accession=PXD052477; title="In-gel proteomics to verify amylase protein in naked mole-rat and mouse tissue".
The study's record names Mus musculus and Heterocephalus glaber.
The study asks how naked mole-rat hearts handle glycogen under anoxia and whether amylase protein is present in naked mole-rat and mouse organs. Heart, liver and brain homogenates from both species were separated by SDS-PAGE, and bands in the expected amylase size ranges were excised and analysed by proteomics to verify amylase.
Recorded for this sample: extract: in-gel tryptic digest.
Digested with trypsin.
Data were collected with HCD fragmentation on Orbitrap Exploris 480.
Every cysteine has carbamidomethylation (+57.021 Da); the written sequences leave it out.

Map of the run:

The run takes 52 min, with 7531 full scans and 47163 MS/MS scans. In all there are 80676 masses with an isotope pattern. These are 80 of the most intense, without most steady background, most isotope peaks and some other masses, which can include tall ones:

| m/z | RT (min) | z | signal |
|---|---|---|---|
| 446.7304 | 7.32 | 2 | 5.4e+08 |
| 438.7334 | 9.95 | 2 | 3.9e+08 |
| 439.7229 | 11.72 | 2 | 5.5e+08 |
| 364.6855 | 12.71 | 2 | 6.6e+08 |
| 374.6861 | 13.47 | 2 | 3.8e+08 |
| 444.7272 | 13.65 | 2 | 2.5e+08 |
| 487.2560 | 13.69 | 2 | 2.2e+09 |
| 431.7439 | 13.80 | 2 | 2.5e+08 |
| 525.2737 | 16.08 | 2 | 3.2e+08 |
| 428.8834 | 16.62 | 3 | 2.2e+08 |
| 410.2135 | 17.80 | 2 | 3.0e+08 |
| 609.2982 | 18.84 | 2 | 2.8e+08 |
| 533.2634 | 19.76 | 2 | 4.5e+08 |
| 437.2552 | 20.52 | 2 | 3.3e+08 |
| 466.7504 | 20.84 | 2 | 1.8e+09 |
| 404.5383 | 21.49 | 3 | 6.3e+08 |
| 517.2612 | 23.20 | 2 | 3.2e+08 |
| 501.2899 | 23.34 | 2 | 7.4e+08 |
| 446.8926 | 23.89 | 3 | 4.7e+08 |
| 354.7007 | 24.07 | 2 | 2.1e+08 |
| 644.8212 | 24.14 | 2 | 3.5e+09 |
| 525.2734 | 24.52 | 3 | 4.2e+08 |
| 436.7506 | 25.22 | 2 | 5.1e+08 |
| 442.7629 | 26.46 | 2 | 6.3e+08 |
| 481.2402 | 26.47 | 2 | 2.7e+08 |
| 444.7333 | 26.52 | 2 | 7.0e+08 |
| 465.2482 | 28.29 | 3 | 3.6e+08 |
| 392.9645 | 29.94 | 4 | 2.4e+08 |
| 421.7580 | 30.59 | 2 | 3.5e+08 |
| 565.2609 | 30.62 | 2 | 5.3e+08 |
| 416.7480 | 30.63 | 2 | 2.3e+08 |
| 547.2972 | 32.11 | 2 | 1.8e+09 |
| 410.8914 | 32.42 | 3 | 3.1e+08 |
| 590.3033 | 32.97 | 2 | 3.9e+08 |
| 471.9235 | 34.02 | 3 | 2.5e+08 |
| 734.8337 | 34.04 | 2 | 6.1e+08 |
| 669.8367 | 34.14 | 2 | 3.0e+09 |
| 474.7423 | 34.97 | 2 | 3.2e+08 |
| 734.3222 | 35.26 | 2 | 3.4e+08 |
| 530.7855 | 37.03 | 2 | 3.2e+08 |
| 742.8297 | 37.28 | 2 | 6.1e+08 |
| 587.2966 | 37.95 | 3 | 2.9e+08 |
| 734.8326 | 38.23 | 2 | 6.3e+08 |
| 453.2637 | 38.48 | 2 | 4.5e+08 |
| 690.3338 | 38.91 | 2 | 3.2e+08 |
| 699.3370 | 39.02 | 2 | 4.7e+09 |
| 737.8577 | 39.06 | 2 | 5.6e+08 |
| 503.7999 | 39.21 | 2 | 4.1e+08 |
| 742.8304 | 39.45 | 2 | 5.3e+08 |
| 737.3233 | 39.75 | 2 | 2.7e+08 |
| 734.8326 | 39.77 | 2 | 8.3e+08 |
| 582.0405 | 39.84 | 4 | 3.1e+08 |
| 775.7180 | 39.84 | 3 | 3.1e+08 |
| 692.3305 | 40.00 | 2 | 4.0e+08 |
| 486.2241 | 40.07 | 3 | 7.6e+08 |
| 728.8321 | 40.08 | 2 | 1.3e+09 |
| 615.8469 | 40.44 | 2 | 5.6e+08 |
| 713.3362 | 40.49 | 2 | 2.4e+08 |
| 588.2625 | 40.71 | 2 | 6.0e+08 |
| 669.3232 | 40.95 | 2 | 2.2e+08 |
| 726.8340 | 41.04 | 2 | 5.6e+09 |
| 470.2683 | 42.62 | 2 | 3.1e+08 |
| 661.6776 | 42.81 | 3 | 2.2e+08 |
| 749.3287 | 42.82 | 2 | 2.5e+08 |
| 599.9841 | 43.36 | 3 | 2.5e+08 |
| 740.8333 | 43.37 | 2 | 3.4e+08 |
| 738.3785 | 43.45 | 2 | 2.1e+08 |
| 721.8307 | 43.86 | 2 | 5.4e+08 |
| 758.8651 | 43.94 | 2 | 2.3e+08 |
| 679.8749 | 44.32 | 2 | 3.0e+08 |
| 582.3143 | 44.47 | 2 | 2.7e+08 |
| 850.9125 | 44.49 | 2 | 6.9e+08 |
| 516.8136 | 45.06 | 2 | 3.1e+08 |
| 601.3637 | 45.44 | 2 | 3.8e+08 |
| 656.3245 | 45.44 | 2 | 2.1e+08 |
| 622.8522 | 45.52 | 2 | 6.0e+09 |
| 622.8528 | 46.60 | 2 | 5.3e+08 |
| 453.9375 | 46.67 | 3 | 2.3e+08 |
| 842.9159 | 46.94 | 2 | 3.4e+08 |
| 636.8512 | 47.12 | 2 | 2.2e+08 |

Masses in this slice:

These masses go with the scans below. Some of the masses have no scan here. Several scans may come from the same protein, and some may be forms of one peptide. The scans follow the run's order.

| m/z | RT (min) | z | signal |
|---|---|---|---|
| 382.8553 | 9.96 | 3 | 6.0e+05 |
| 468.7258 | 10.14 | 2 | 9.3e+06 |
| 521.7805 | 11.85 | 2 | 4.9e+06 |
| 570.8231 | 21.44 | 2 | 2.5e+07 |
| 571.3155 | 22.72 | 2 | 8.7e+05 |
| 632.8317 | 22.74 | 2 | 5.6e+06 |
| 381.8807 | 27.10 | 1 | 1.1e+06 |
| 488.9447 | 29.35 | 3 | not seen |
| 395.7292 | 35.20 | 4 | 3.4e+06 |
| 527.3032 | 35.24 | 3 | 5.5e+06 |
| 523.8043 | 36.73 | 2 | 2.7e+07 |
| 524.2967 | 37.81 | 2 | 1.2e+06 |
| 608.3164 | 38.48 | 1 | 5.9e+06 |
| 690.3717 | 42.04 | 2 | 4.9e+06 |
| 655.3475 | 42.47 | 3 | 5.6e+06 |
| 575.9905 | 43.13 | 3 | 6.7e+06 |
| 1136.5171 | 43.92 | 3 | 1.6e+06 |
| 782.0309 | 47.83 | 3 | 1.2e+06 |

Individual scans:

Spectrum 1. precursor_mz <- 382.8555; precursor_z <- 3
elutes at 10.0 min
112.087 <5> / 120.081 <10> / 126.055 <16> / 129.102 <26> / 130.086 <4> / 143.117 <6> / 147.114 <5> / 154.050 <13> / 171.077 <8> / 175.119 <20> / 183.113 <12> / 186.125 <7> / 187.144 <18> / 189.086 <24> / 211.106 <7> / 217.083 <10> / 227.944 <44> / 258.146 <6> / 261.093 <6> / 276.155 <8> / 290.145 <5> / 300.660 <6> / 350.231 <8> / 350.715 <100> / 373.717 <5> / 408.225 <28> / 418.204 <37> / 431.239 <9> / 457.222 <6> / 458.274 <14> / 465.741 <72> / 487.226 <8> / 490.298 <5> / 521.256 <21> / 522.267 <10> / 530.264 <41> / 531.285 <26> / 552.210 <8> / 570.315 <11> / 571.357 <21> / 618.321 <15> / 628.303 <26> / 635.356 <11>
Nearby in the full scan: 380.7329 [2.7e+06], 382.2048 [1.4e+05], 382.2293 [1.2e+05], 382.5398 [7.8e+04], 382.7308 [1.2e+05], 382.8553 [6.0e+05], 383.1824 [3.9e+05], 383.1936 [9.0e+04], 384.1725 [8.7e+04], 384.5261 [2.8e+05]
Interpretation: SEDDLRQQR
Confidence in the match: high
Ions assigned:
ion	m/z
R-NH3 immonium	112.09
y(1)	175.12
a(2)	189.09
b(2)	217.08
y(5) 2+	350.72
y(6) 2+	408.23
y(3)	431.24
y(7) 2+	465.74
y(8)-H2O 2+	521.26
y(8) 2+	530.26
y(4)-NH3	570.32

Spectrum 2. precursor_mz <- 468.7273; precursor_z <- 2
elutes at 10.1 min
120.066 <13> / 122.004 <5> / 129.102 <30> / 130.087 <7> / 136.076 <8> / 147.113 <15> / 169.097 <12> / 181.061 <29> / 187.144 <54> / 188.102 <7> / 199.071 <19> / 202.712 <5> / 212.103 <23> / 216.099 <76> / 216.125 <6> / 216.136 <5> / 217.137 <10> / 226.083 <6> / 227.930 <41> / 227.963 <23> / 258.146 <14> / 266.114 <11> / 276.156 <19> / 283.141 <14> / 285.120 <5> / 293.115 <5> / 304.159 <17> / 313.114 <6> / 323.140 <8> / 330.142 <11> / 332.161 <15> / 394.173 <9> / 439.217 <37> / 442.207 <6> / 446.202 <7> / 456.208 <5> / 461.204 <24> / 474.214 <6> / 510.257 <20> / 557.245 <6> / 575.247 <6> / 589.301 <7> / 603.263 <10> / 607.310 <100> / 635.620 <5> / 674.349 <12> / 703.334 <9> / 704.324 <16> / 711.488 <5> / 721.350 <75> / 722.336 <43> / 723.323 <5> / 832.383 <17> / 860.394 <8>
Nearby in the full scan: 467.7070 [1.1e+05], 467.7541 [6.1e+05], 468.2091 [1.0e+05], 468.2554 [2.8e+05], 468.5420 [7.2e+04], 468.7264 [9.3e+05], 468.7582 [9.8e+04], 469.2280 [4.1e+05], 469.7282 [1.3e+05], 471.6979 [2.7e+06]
Interpretation: SQNPAYEK
Confidence in the match: very high
Ions assigned:
ion	m/z
y(1)-H2O	129.10
y(1)-NH3	130.09
Y immonium	136.08
y(1)	147.11
internal-PA	169.10
a(2)	188.10
b(2)-NH3	199.07
internal-NP	212.10
b(2)	216.10
y(2)-H2O	258.15
y(2)	276.16
internal-NPA	283.14
internal-YE	293.12
y(5) 2+	304.16
b(3)-NH3	313.11
b(3)	330.14
internal-PAY	332.16
y(3)	439.22
internal-NPAY	446.20
internal-PAYE	461.20
y(4)	510.26
y(5)-H2O	589.30
y(5)	607.31
y(6)-NH3	704.32
y(6)	721.35
y(7)-NH3	832.38

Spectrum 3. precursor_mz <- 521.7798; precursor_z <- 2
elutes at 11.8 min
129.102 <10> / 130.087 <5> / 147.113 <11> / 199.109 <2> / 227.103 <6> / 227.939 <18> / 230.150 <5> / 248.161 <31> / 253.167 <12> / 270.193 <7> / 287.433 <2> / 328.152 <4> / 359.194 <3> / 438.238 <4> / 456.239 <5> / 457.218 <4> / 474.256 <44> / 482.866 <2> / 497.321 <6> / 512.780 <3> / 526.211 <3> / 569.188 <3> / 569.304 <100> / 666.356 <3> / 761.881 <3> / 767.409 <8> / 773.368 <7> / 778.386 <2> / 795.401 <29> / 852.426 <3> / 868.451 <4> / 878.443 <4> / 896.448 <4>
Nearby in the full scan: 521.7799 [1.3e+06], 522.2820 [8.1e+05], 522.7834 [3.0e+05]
Interpretation: LRPSDPETK
Confidence in the match: very high
Ions assigned:
ion	m/z
y(1)-H2O	129.10
y(1)-NH3	130.09
y(1)	147.11
internal-PE-CO	199.11
internal-PE	227.10
y(2)-H2O	230.15
y(2)	248.16
b(2)-NH3	253.17
b(2)	270.19
internal-PET	328.15
y(3)-H2O	359.19
y(4)	474.26
prec-H2O 2+	512.78
internal-PSDPE	526.21
b(5)	569.30
b(6)	666.36
a(7)	767.41
y(7)	773.37
b(7)	795.40
a(8)	868.45
b(8)-H2O	878.44
b(8)	896.45

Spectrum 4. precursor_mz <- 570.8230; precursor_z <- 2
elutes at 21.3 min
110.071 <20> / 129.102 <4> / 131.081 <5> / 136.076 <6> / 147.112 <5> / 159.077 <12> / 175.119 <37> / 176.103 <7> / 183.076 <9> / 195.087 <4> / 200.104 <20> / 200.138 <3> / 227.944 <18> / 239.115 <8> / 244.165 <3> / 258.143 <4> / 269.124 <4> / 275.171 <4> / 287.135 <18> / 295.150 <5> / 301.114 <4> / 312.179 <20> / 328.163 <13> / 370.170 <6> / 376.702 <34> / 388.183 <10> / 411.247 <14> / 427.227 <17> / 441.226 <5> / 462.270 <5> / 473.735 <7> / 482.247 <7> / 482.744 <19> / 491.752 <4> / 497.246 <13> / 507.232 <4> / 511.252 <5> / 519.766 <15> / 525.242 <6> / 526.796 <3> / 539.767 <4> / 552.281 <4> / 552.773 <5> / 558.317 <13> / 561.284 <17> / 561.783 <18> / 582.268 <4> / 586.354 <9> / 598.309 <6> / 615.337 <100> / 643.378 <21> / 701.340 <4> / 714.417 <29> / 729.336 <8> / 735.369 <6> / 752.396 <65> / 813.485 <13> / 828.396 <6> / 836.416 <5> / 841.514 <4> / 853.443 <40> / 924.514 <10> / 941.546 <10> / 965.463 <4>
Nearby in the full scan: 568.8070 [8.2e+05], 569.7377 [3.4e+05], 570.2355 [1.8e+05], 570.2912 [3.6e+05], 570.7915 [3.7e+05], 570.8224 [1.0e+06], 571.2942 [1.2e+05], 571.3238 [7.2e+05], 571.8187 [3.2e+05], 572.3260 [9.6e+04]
Interpretation: AQQVAGPTLQK
Confidence in the match: high
Ions assigned:
ion	m/z
y(1)-H2O	129.10
y(1)	147.11
b(2)-NH3	183.08
b(2)	200.10
y(2)-NH3	258.14
y(2)	275.17
b(3)	328.16
b(4)	427.23
y(9)-H2O 2+	462.27
y(10)-NH3 2+	526.80
y(5)	586.35
y(6)	643.38
y(7)	714.42
b(8)-H2O	735.37
y(8)	813.49
y(9)-NH3	924.51
y(9)	941.55

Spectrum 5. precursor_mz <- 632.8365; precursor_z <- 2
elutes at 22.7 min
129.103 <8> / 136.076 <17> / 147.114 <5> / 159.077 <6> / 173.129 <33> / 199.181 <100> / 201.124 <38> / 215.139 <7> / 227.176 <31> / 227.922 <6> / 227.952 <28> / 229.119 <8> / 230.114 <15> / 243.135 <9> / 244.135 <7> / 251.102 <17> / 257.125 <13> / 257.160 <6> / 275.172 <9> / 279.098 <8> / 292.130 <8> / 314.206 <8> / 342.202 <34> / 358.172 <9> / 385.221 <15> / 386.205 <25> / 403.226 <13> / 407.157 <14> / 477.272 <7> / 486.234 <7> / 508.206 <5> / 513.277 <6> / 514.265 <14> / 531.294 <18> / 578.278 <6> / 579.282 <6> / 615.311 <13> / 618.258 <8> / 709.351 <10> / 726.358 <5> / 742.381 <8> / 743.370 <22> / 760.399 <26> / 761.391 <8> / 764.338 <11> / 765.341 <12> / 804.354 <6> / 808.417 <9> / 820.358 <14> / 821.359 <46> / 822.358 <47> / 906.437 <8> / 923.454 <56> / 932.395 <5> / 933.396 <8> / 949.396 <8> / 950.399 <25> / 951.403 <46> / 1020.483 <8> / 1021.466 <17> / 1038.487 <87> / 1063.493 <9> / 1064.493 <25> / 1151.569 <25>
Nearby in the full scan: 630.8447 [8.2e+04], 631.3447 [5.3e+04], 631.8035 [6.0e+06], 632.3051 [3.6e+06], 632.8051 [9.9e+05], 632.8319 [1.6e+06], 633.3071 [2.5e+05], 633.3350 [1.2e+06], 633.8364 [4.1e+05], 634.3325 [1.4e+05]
Interpretation: ILDYQTQQQK
Confidence in the match: high
Ions assigned:
ion	m/z
y(1)-H2O	129.10
Y immonium	136.08
y(1)	147.11
a(2)	199.18
internal-LD-CO	201.12
b(2)	227.18
internal-LD	229.12
internal-QT	230.11
internal-DY-CO	251.10
internal-QQ	257.13
y(2)-H2O	257.16
y(2)	275.17
internal-DY	279.10
internal-YQ	292.13
a(3)	314.21
b(3)	342.20
internal-QTQ	358.17
y(3)-H2O	385.22
y(3)-NH3	386.21
y(3)	403.23
internal-DYQ	407.16
internal-QTQQ	486.23
internal-DYQT	508.21
y(4)-H2O	513.28
y(4)-NH3	514.27
y(4)	531.29
b(5)-H2O	615.31
y(6)-H2O	742.38
y(6)-NH3	743.37
y(6)	760.40
y(7)-NH3	906.44
y(7)	923.45
y(8)-H2O	1020.48
y(8)-NH3	1021.47
y(8)	1038.49
y(9)	1151.57

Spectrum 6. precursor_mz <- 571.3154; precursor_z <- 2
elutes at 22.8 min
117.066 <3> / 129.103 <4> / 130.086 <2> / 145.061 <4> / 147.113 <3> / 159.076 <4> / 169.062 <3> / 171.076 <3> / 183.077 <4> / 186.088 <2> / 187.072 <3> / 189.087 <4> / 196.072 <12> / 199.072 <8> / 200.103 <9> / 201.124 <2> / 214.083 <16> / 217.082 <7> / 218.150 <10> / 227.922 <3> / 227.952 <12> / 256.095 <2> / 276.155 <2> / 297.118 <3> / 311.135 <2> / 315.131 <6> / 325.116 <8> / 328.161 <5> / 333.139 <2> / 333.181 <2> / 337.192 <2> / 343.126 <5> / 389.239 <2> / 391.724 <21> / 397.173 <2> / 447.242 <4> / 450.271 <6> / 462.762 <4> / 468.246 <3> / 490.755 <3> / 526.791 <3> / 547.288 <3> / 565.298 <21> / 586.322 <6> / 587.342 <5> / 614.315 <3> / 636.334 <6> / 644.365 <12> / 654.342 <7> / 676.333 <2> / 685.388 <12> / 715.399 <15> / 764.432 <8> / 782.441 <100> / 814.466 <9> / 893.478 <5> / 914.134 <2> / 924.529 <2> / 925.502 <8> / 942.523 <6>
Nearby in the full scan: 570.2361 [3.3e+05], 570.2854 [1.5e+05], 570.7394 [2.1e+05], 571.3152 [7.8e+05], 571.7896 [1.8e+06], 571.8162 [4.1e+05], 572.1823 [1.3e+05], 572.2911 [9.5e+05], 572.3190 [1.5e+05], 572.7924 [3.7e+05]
Against scan 4, the neutral mass is about 0.98 Da heavier. Shared peaks include scan 4's b(2), b(3) and y(1). Shifted by that mass: that scan's y(2) to 276.16, y(5) to 587.34, y(6) to 644.37, y(7) to 715.40, y(8) to 814.47.
Interpretation: AQQVAGPTLQ(deam)K
Confidence in the match: very high
Ions assigned:
ion	m/z
y(1)-H2O	129.10
y(1)-NH3	130.09
y(1)	147.11
b(2)-NH3	183.08
b(2)	200.10
y(2)	276.16
b(3)-NH3	311.14
b(3)	328.16
y(3)	389.24
y(9)-H2O 2+	462.76
y(10)-H2O 2+	526.79
y(5)	587.34
y(6)	644.37
y(7)	715.40
y(8)	814.47
y(9)-NH3	925.50
y(9)	942.52

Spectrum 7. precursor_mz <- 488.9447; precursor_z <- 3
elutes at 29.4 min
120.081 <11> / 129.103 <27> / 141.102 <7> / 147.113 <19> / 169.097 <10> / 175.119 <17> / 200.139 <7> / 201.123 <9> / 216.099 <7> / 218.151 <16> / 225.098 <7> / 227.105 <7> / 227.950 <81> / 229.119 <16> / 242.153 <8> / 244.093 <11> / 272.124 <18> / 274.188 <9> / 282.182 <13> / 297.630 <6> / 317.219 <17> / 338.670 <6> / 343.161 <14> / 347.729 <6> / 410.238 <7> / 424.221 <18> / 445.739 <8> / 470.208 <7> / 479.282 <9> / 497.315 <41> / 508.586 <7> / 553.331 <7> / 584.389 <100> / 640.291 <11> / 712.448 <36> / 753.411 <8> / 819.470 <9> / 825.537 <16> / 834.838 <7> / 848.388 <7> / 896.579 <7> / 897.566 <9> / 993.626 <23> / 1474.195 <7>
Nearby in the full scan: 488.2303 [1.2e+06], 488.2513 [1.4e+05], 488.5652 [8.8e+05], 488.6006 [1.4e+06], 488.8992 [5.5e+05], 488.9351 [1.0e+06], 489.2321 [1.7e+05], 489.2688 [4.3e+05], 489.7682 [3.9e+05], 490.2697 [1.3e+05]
Interpretation: LDNEPAIQPALKR
Confidence in the match: very high
Ions assigned:
ion	m/z
internal-PA-CO	141.10
internal-PA	169.10
y(1)	175.12
y(3)-NH3 2+	200.14
a(2)	201.12
internal-NE-CO	216.10
internal-EP	227.11
b(2)	229.12
internal-IQ	242.15
internal-NE	244.09
internal-PAI	282.18
b(3)	343.16
internal-PAIQ	410.24
y(9) 2+	497.32
y(5)	584.39
b(6)	640.29
y(6)	712.45
y(7)	825.54
y(8)	896.58
y(9)	993.63

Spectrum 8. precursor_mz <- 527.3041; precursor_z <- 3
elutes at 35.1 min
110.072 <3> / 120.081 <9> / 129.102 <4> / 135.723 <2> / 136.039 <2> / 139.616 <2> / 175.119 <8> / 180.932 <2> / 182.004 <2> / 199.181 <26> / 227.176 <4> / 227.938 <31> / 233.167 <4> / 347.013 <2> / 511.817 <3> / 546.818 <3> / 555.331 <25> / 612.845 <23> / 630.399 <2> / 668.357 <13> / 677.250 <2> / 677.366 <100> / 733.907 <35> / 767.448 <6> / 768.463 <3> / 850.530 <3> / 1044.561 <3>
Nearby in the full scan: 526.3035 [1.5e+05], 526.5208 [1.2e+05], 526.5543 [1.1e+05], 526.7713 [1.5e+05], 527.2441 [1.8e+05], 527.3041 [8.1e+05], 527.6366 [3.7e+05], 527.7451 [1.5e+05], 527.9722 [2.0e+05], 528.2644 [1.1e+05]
Interpretation: LIEDSVRHLQTLR
Confidence in the match: very high
Ions assigned:
ion	m/z
H immonium	110.07
y(1)	175.12
a(2)	199.18
b(2)	227.18
y(8) 2+	511.82
y(9)-NH3 2+	546.82
y(9) 2+	555.33
y(10) 2+	612.85
y(5)	630.40
y(11)-H2O 2+	668.36
y(11) 2+	677.37
y(12) 2+	733.91
y(6)	767.45

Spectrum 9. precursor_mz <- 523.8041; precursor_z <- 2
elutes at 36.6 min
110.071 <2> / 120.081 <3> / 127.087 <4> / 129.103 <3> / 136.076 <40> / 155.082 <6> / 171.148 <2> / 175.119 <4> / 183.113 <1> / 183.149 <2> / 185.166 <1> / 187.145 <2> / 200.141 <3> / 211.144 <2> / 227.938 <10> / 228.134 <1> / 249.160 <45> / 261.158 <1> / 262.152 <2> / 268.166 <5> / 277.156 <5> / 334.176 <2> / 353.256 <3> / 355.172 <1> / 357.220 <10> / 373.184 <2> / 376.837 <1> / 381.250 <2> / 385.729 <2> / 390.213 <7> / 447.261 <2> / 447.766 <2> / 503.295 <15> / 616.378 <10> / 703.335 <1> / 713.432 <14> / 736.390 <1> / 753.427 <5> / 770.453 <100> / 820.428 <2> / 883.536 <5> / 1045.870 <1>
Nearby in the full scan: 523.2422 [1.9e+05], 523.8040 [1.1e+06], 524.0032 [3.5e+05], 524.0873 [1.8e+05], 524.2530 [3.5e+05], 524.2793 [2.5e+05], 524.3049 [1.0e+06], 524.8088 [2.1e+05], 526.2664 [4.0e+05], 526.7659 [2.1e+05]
Interpretation: YIGPLIQSR
Confidence in the match: very high
Ions assigned:
ion	m/z
internal-GP-CO	127.09
Y immonium	136.08
internal-GP	155.08
y(1)	175.12
internal-PL-CO	183.15
internal-PL	211.14
a(2)	249.16
y(2)	262.15
internal-IGP	268.17
b(2)	277.16
b(3)	334.18
y(6) 2+	357.22
y(3)-NH3	373.18
internal-IGPL	381.25
y(7) 2+	385.73
y(3)	390.21
y(4)	503.30
y(5)	616.38
y(6)	713.43
y(7)-NH3	753.43
y(7)	770.45
y(8)	883.54

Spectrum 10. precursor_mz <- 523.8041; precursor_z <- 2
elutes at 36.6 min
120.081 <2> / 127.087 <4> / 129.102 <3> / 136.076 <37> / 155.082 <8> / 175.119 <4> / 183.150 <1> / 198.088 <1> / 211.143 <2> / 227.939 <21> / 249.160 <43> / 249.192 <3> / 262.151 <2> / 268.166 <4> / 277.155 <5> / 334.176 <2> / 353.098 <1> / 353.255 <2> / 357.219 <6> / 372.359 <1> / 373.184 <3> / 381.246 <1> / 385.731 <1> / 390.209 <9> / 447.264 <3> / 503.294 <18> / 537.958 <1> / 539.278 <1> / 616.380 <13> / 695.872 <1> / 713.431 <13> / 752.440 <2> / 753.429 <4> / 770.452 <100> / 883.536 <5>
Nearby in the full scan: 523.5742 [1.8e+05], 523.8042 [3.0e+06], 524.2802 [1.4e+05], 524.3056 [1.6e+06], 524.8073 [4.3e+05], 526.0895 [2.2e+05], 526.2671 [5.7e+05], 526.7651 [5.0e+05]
Same precursor as scan 9 and at about the same time. Recurring here: that scan's y(3), y(4), y(5), y(6), y(6) 2+, y(7), y(7) 2+ and y(8).
Interpretation: YIGPLIQSR
Confidence in the match: very high
Ions assigned:
ion	m/z
internal-GP-CO	127.09
Y immonium	136.08
internal-GP	155.08
y(1)	175.12
internal-PL-CO	183.15
internal-PL	211.14
a(2)	249.16
y(2)	262.15
internal-IGP	268.17
b(2)	277.16
b(3)	334.18
y(6) 2+	357.22
y(3)-NH3	373.18
y(7) 2+	385.73
y(3)	390.21
y(4)	503.29
y(5)	616.38
y(6)	713.43
y(7)-H2O	752.44
y(7)-NH3	753.43
y(7)	770.45
y(8)	883.54

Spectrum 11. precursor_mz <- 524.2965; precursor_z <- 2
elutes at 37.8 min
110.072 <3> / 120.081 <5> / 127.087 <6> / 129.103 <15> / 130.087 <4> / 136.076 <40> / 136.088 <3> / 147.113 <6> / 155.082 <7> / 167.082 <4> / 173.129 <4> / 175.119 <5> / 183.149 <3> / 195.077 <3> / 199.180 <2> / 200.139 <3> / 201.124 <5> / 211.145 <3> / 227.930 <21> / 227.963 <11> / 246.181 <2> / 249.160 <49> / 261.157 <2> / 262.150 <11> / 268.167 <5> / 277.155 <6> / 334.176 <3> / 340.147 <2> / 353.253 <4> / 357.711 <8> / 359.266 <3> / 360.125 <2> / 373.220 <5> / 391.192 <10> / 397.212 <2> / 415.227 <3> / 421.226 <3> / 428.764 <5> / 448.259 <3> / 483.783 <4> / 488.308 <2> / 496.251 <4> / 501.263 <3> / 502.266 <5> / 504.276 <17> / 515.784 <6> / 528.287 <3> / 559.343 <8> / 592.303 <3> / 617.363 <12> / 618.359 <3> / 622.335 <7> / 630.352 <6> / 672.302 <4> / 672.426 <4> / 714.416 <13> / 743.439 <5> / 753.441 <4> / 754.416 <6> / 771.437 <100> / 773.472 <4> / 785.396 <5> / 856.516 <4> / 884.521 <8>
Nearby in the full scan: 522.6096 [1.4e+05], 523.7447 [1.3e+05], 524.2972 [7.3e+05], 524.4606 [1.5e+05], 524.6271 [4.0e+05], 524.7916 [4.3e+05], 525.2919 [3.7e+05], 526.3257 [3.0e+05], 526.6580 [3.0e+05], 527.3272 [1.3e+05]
Relative to scan 9, the neutral mass is about 0.98 Da heavier. The peaks in common include that scan's b(2), b(3), y(1) and y(2). Moved by the same mass, divided by the ion's charge: that scan's y(3) to 391.19, y(4) to 504.28, y(5) to 617.36, y(6) to 714.42, y(6) 2+ to 357.71.
Interpretation: YIGPLIQ(deam)SR
Confidence in the match: very high
Ions assigned:
ion	m/z
internal-GP-CO	127.09
Y immonium	136.08
internal-GP	155.08
y(1)	175.12
internal-PL-CO	183.15
internal-PL	211.15
a(2)	249.16
y(2)	262.15
internal-IGP	268.17
b(2)	277.16
b(3)	334.18
y(6) 2+	357.71
y(3)	391.19
y(4)	504.28
prec-NH3 2+	515.78
y(5)	617.36
y(6)	714.42
y(7)-NH3	754.42
y(7)	771.44
y(8)	884.52

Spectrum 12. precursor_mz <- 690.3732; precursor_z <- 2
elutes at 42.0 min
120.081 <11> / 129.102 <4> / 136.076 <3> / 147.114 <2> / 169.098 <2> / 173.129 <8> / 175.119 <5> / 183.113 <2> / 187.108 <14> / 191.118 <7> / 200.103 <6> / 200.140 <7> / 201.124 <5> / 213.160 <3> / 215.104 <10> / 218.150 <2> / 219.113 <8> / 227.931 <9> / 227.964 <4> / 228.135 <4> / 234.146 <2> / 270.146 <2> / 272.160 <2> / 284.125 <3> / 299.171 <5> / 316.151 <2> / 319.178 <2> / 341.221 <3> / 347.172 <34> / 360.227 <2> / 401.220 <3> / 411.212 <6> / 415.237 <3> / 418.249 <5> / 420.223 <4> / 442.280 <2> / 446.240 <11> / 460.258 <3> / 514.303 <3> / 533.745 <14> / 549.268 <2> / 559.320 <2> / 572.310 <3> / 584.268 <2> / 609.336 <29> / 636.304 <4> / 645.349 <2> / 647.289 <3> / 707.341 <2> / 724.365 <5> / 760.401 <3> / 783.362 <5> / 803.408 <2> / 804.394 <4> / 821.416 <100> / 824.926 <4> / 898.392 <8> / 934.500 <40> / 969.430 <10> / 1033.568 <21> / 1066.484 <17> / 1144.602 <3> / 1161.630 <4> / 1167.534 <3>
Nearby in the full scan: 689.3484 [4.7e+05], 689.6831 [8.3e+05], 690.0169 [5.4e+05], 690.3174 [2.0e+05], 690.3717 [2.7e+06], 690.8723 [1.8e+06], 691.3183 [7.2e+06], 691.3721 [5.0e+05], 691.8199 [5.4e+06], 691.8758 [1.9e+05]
Interpretation: FAQVLPDGTYIR
Confidence in the match: very high
Ions assigned:
ion	m/z
F immonium	120.08
Y immonium	136.08
y(1)	175.12
a(2)	191.12
internal-AQ	200.10
internal-QV-CO	200.14
internal-VL	213.16
b(2)	219.11
internal-QV	228.14
internal-AQV	299.17
a(3)	319.18
internal-QVL	341.22
b(3)	347.17
y(7) 2+	411.21
b(4)	446.24
b(5)	559.32
y(10)-H2O 2+	572.31
y(5)	609.34
y(6)-NH3	707.34
y(6)	724.37
y(7)-H2O	803.41
y(7)-NH3	804.39
y(7)	821.42
y(8)	934.50
y(9)	1033.57
y(10)-NH3	1144.60
y(10)	1161.63

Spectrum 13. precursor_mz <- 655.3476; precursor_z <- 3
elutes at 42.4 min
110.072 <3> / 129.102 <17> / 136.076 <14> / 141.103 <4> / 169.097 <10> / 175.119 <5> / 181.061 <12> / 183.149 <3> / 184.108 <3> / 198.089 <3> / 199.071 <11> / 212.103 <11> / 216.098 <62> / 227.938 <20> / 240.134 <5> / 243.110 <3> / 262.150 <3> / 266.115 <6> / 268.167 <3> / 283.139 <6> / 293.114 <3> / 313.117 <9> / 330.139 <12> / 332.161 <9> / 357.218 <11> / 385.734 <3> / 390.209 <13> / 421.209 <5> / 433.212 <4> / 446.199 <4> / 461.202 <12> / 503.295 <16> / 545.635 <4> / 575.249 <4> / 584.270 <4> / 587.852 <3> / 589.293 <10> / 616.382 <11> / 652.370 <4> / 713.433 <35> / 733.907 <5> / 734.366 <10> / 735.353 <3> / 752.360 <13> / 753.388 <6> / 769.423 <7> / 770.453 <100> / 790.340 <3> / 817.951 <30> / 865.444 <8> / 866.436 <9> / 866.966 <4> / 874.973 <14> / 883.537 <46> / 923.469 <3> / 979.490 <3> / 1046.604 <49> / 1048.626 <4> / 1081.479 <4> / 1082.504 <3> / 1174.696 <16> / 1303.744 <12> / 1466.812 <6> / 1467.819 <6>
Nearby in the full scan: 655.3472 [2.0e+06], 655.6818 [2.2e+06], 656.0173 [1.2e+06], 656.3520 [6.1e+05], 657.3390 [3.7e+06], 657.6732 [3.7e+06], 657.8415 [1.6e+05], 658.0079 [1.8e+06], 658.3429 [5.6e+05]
Relative to scan 9, the neutral mass is about 917.43 Da heavier. The peaks in common include that scan's y(3), y(4), y(5), y(6), y(6) 2+, y(7), y(7) 2+ and y(8).
Interpretation: SQNPAYEKYIGPLIQSR
Confidence in the match: very high
Ions assigned:
ion	m/z
Y immonium	136.08
internal-PA-CO	141.10
internal-PA	169.10
y(1)	175.12
internal-NP-CO	184.11
b(2)-H2O	198.09
b(2)-NH3	199.07
internal-NP	212.10
b(2)	216.10
internal-QN	243.11
y(2)	262.15
internal-IGP	268.17
internal-NPA	283.14
internal-YE	293.11
b(3)-NH3	313.12
b(3)	330.14
internal-PAY	332.16
y(6) 2+	357.22
y(7) 2+	385.73
y(3)	390.21
internal-YEK	421.21
internal-PAYE	461.20
y(4)	503.30
y(14) 3+	545.64
internal-YEKY	584.27
y(10) 2+	587.85
y(5)	616.38
y(11) 2+	652.37
y(6)	713.43
y(12) 2+	733.91
internal-PAYEKY	752.36
y(13) 2+	769.42
y(7)	770.45
b(7)	790.34
y(14) 2+	817.95
y(15) 2+	874.97
y(8)	883.54
y(9)	1046.60
b(9)	1081.48
y(10)	1174.70
y(11)	1303.74
y(12)	1466.81
y(12) M+1	1467.82

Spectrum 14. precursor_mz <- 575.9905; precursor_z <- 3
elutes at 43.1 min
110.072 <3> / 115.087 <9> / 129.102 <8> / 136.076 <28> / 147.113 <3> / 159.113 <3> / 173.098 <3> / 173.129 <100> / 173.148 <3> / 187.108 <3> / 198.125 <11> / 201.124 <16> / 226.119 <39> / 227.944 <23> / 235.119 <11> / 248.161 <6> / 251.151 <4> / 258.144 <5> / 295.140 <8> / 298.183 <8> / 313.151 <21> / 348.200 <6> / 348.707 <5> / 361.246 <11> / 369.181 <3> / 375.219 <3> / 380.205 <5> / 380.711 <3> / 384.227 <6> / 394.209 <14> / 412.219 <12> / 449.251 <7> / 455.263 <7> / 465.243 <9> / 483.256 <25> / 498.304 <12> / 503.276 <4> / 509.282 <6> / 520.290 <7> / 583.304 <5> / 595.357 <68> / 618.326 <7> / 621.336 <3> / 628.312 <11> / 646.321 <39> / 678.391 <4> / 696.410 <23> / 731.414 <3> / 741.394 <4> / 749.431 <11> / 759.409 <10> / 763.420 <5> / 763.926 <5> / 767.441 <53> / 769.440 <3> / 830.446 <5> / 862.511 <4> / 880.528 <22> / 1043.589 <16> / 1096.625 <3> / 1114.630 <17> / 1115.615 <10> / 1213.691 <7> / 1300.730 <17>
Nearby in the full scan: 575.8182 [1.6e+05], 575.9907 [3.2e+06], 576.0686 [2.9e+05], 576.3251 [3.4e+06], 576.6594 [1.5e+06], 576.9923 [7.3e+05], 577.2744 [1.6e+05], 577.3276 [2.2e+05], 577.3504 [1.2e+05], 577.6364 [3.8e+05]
Interpretation: SLPQSVAYLATPHLTK
Confidence in the match: very high
Ions assigned:
ion	m/z
H immonium	110.07
y(1)-H2O	129.10
Y immonium	136.08
y(1)	147.11
internal-SV-CO	159.11
a(2)	173.13
internal-SV	187.11
internal-PQ-CO	198.13
b(2)	201.12
internal-PQ	226.12
internal-PH	235.12
y(2)	248.16
internal-HL	251.15
internal-SVA	258.14
internal-PQS-H2O	295.14
y(5) 2+	298.18
internal-PQS	313.15
y(6) 2+	348.71
y(3)	361.25
y(7)-H2O 2+	375.22
y(7) 2+	384.23
internal-PQSV	412.22
internal-TPHL	449.25
internal-PQSVA	483.26
y(4)	498.30
y(14) 3+	509.28
y(5)	595.36
internal-PQSVAY	646.32
y(6)-H2O	678.39
y(6)	696.41
y(7)-H2O	749.43
y(14) 2+	763.42
y(14) 2+ M+1	763.93
y(7)	767.44
y(8)-H2O	862.51
y(8)	880.53
y(9)	1043.59
y(10)-H2O	1096.63
y(10)	1114.63
y(11)	1213.69
y(12)	1300.73

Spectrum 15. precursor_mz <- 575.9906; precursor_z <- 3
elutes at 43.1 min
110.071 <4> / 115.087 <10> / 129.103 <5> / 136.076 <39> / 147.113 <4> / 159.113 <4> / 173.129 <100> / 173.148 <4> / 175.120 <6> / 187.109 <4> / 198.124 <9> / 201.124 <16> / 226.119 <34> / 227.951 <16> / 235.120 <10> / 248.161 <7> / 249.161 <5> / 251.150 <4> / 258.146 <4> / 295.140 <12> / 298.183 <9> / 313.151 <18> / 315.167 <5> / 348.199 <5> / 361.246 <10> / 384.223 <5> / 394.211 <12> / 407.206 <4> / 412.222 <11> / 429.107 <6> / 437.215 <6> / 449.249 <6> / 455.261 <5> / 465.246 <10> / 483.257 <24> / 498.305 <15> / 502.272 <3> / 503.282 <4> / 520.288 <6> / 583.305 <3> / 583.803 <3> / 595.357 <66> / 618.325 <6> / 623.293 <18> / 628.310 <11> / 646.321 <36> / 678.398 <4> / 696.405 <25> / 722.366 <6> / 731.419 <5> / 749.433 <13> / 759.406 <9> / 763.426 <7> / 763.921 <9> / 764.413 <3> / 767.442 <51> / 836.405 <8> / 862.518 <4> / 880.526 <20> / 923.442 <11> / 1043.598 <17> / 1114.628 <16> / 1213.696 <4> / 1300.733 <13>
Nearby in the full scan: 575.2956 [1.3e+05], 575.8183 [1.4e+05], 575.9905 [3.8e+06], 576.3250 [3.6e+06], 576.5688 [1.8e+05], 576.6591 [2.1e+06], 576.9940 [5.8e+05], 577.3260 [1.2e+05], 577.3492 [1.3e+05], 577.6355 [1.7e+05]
Same precursor as scan 14 and at about the same time. Recurring here: that scan's y(7), y(7) 2+, y(8), y(9), y(10), y(11), y(12) and y(14) 2+.
Interpretation: SLPQSVAYLATPHLTK
Confidence in the match: very high
Ions assigned:
ion	m/z
H immonium	110.07
y(1)-H2O	129.10
Y immonium	136.08
y(1)	147.11
internal-SV-CO	159.11
a(2)	173.13
internal-SV	187.11
internal-PQ-CO	198.12
b(2)	201.12
internal-PQ	226.12
internal-PH	235.12
y(2)	248.16
internal-HL	251.15
internal-SVA	258.15
internal-PQS-H2O	295.14
y(5) 2+	298.18
internal-PQS	313.15
internal-QSV	315.17
y(3)	361.25
y(7) 2+	384.22
internal-ATPH	407.21
internal-PQSV	412.22
internal-TPHL	449.25
internal-PQSVA	483.26
y(4)	498.31
y(5)	595.36
internal-PQSVAY	646.32
y(6)-H2O	678.40
y(6)	696.41
y(7)-H2O	749.43
y(14) 2+	763.43
y(14) 2+ M+1	763.92
y(7)	767.44
y(8)-H2O	862.52
y(8)	880.53
y(9)	1043.60
y(10)	1114.63
y(11)	1213.70
y(12)	1300.73

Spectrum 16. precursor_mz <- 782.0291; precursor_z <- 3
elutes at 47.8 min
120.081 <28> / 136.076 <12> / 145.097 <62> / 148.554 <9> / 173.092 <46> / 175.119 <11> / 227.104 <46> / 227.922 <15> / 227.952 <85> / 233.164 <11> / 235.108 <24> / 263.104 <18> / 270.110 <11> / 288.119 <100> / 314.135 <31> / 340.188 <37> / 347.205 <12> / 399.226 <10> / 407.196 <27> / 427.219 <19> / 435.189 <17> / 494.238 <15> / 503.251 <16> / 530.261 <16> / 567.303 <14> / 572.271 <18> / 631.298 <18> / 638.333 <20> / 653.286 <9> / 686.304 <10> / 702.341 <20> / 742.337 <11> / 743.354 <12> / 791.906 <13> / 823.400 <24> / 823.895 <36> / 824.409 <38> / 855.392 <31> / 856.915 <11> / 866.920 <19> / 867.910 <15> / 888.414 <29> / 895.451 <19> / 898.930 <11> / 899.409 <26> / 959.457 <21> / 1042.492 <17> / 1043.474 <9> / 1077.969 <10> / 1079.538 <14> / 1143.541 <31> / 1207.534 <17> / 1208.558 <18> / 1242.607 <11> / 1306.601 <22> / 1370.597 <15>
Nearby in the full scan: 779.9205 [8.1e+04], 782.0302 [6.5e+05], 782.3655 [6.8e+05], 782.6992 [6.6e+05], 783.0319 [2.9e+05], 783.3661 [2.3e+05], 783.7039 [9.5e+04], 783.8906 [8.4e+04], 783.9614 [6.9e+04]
Interpretation: TADFLSPELYTM(ox)AWAHM(ox)ATR
Confidence in the match: very high
Ions assigned:
ion	m/z
F immonium	120.08
Y immonium	136.08
a(2)	145.10
b(2)	173.09
y(1)	175.12
b(3)-H2O	270.11
b(3)	288.12
internal-SPE	314.14
internal-PEL	340.19
y(3)	347.21
a(4)	407.20
internal-LSPE	427.22
b(4)	435.19
y(4)	494.24
internal-PELY	503.25
b(5)-H2O	530.26
y(5)-CH4SO	567.30
y(5)	631.30
y(6)-CH4SO	638.33
y(6)	702.34
y(12) 2+	742.34
y(14) 2+	855.39
y(7)	888.41
y(8)-CH4SO	895.45
y(8)	959.46
y(9)-CH4SO	1042.49
y(10)-CH4SO	1143.54
y(10)	1207.53
y(11)-CH4SO	1306.60
y(11)	1370.60

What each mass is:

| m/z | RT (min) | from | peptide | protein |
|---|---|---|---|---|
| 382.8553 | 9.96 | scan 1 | SEDDLRQQR | Dsp |
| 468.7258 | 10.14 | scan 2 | SQNPAYEK | Acox2 |
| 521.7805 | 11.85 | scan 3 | LRPSDPETK | Acox2 |
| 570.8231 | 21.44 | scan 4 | AQQVAGPTLQK | Acox2 |
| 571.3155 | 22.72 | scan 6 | AQQVAGPTLQ(deam)K | Acox2 |
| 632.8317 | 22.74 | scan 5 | ILDYQTQQQK | Acox2 |
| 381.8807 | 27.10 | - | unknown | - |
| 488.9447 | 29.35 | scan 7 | LDNEPAIQPALKR | Acox2 |
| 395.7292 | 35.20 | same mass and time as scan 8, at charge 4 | LIEDSVRHLQTLR | Acox2 |
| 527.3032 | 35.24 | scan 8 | LIEDSVRHLQTLR | Acox2 |
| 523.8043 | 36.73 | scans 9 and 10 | YIGPLIQSR | Acox2 |
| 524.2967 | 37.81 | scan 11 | YIGPLIQ(deam)SR | Acox2 |
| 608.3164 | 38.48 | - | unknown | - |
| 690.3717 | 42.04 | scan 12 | FAQVLPDGTYIR | Acox2 |
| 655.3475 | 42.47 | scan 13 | SQNPAYEKYIGPLIQSR | Acox2 |
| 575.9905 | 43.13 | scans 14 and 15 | SLPQSVAYLATPHLTK | Acox2 |
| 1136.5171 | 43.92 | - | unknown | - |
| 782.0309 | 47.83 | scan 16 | TADFLSPELYTM(ox)AWAHM(ox)ATR | Acox2 |

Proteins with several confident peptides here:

- Scans 2, 3, 4, 5, 6, 7, 8, 9, 10, 11, 12, 13, 14, 15 and 16: 11 peptides of Acyl-coenzyme A oxidase (Acox2, A0AAX6Q463, Heterocephalus glaber). These scans cover residues 271-282, 328-346, 486-512, 518-550, 590-602 and 689-705 of its 709 residues.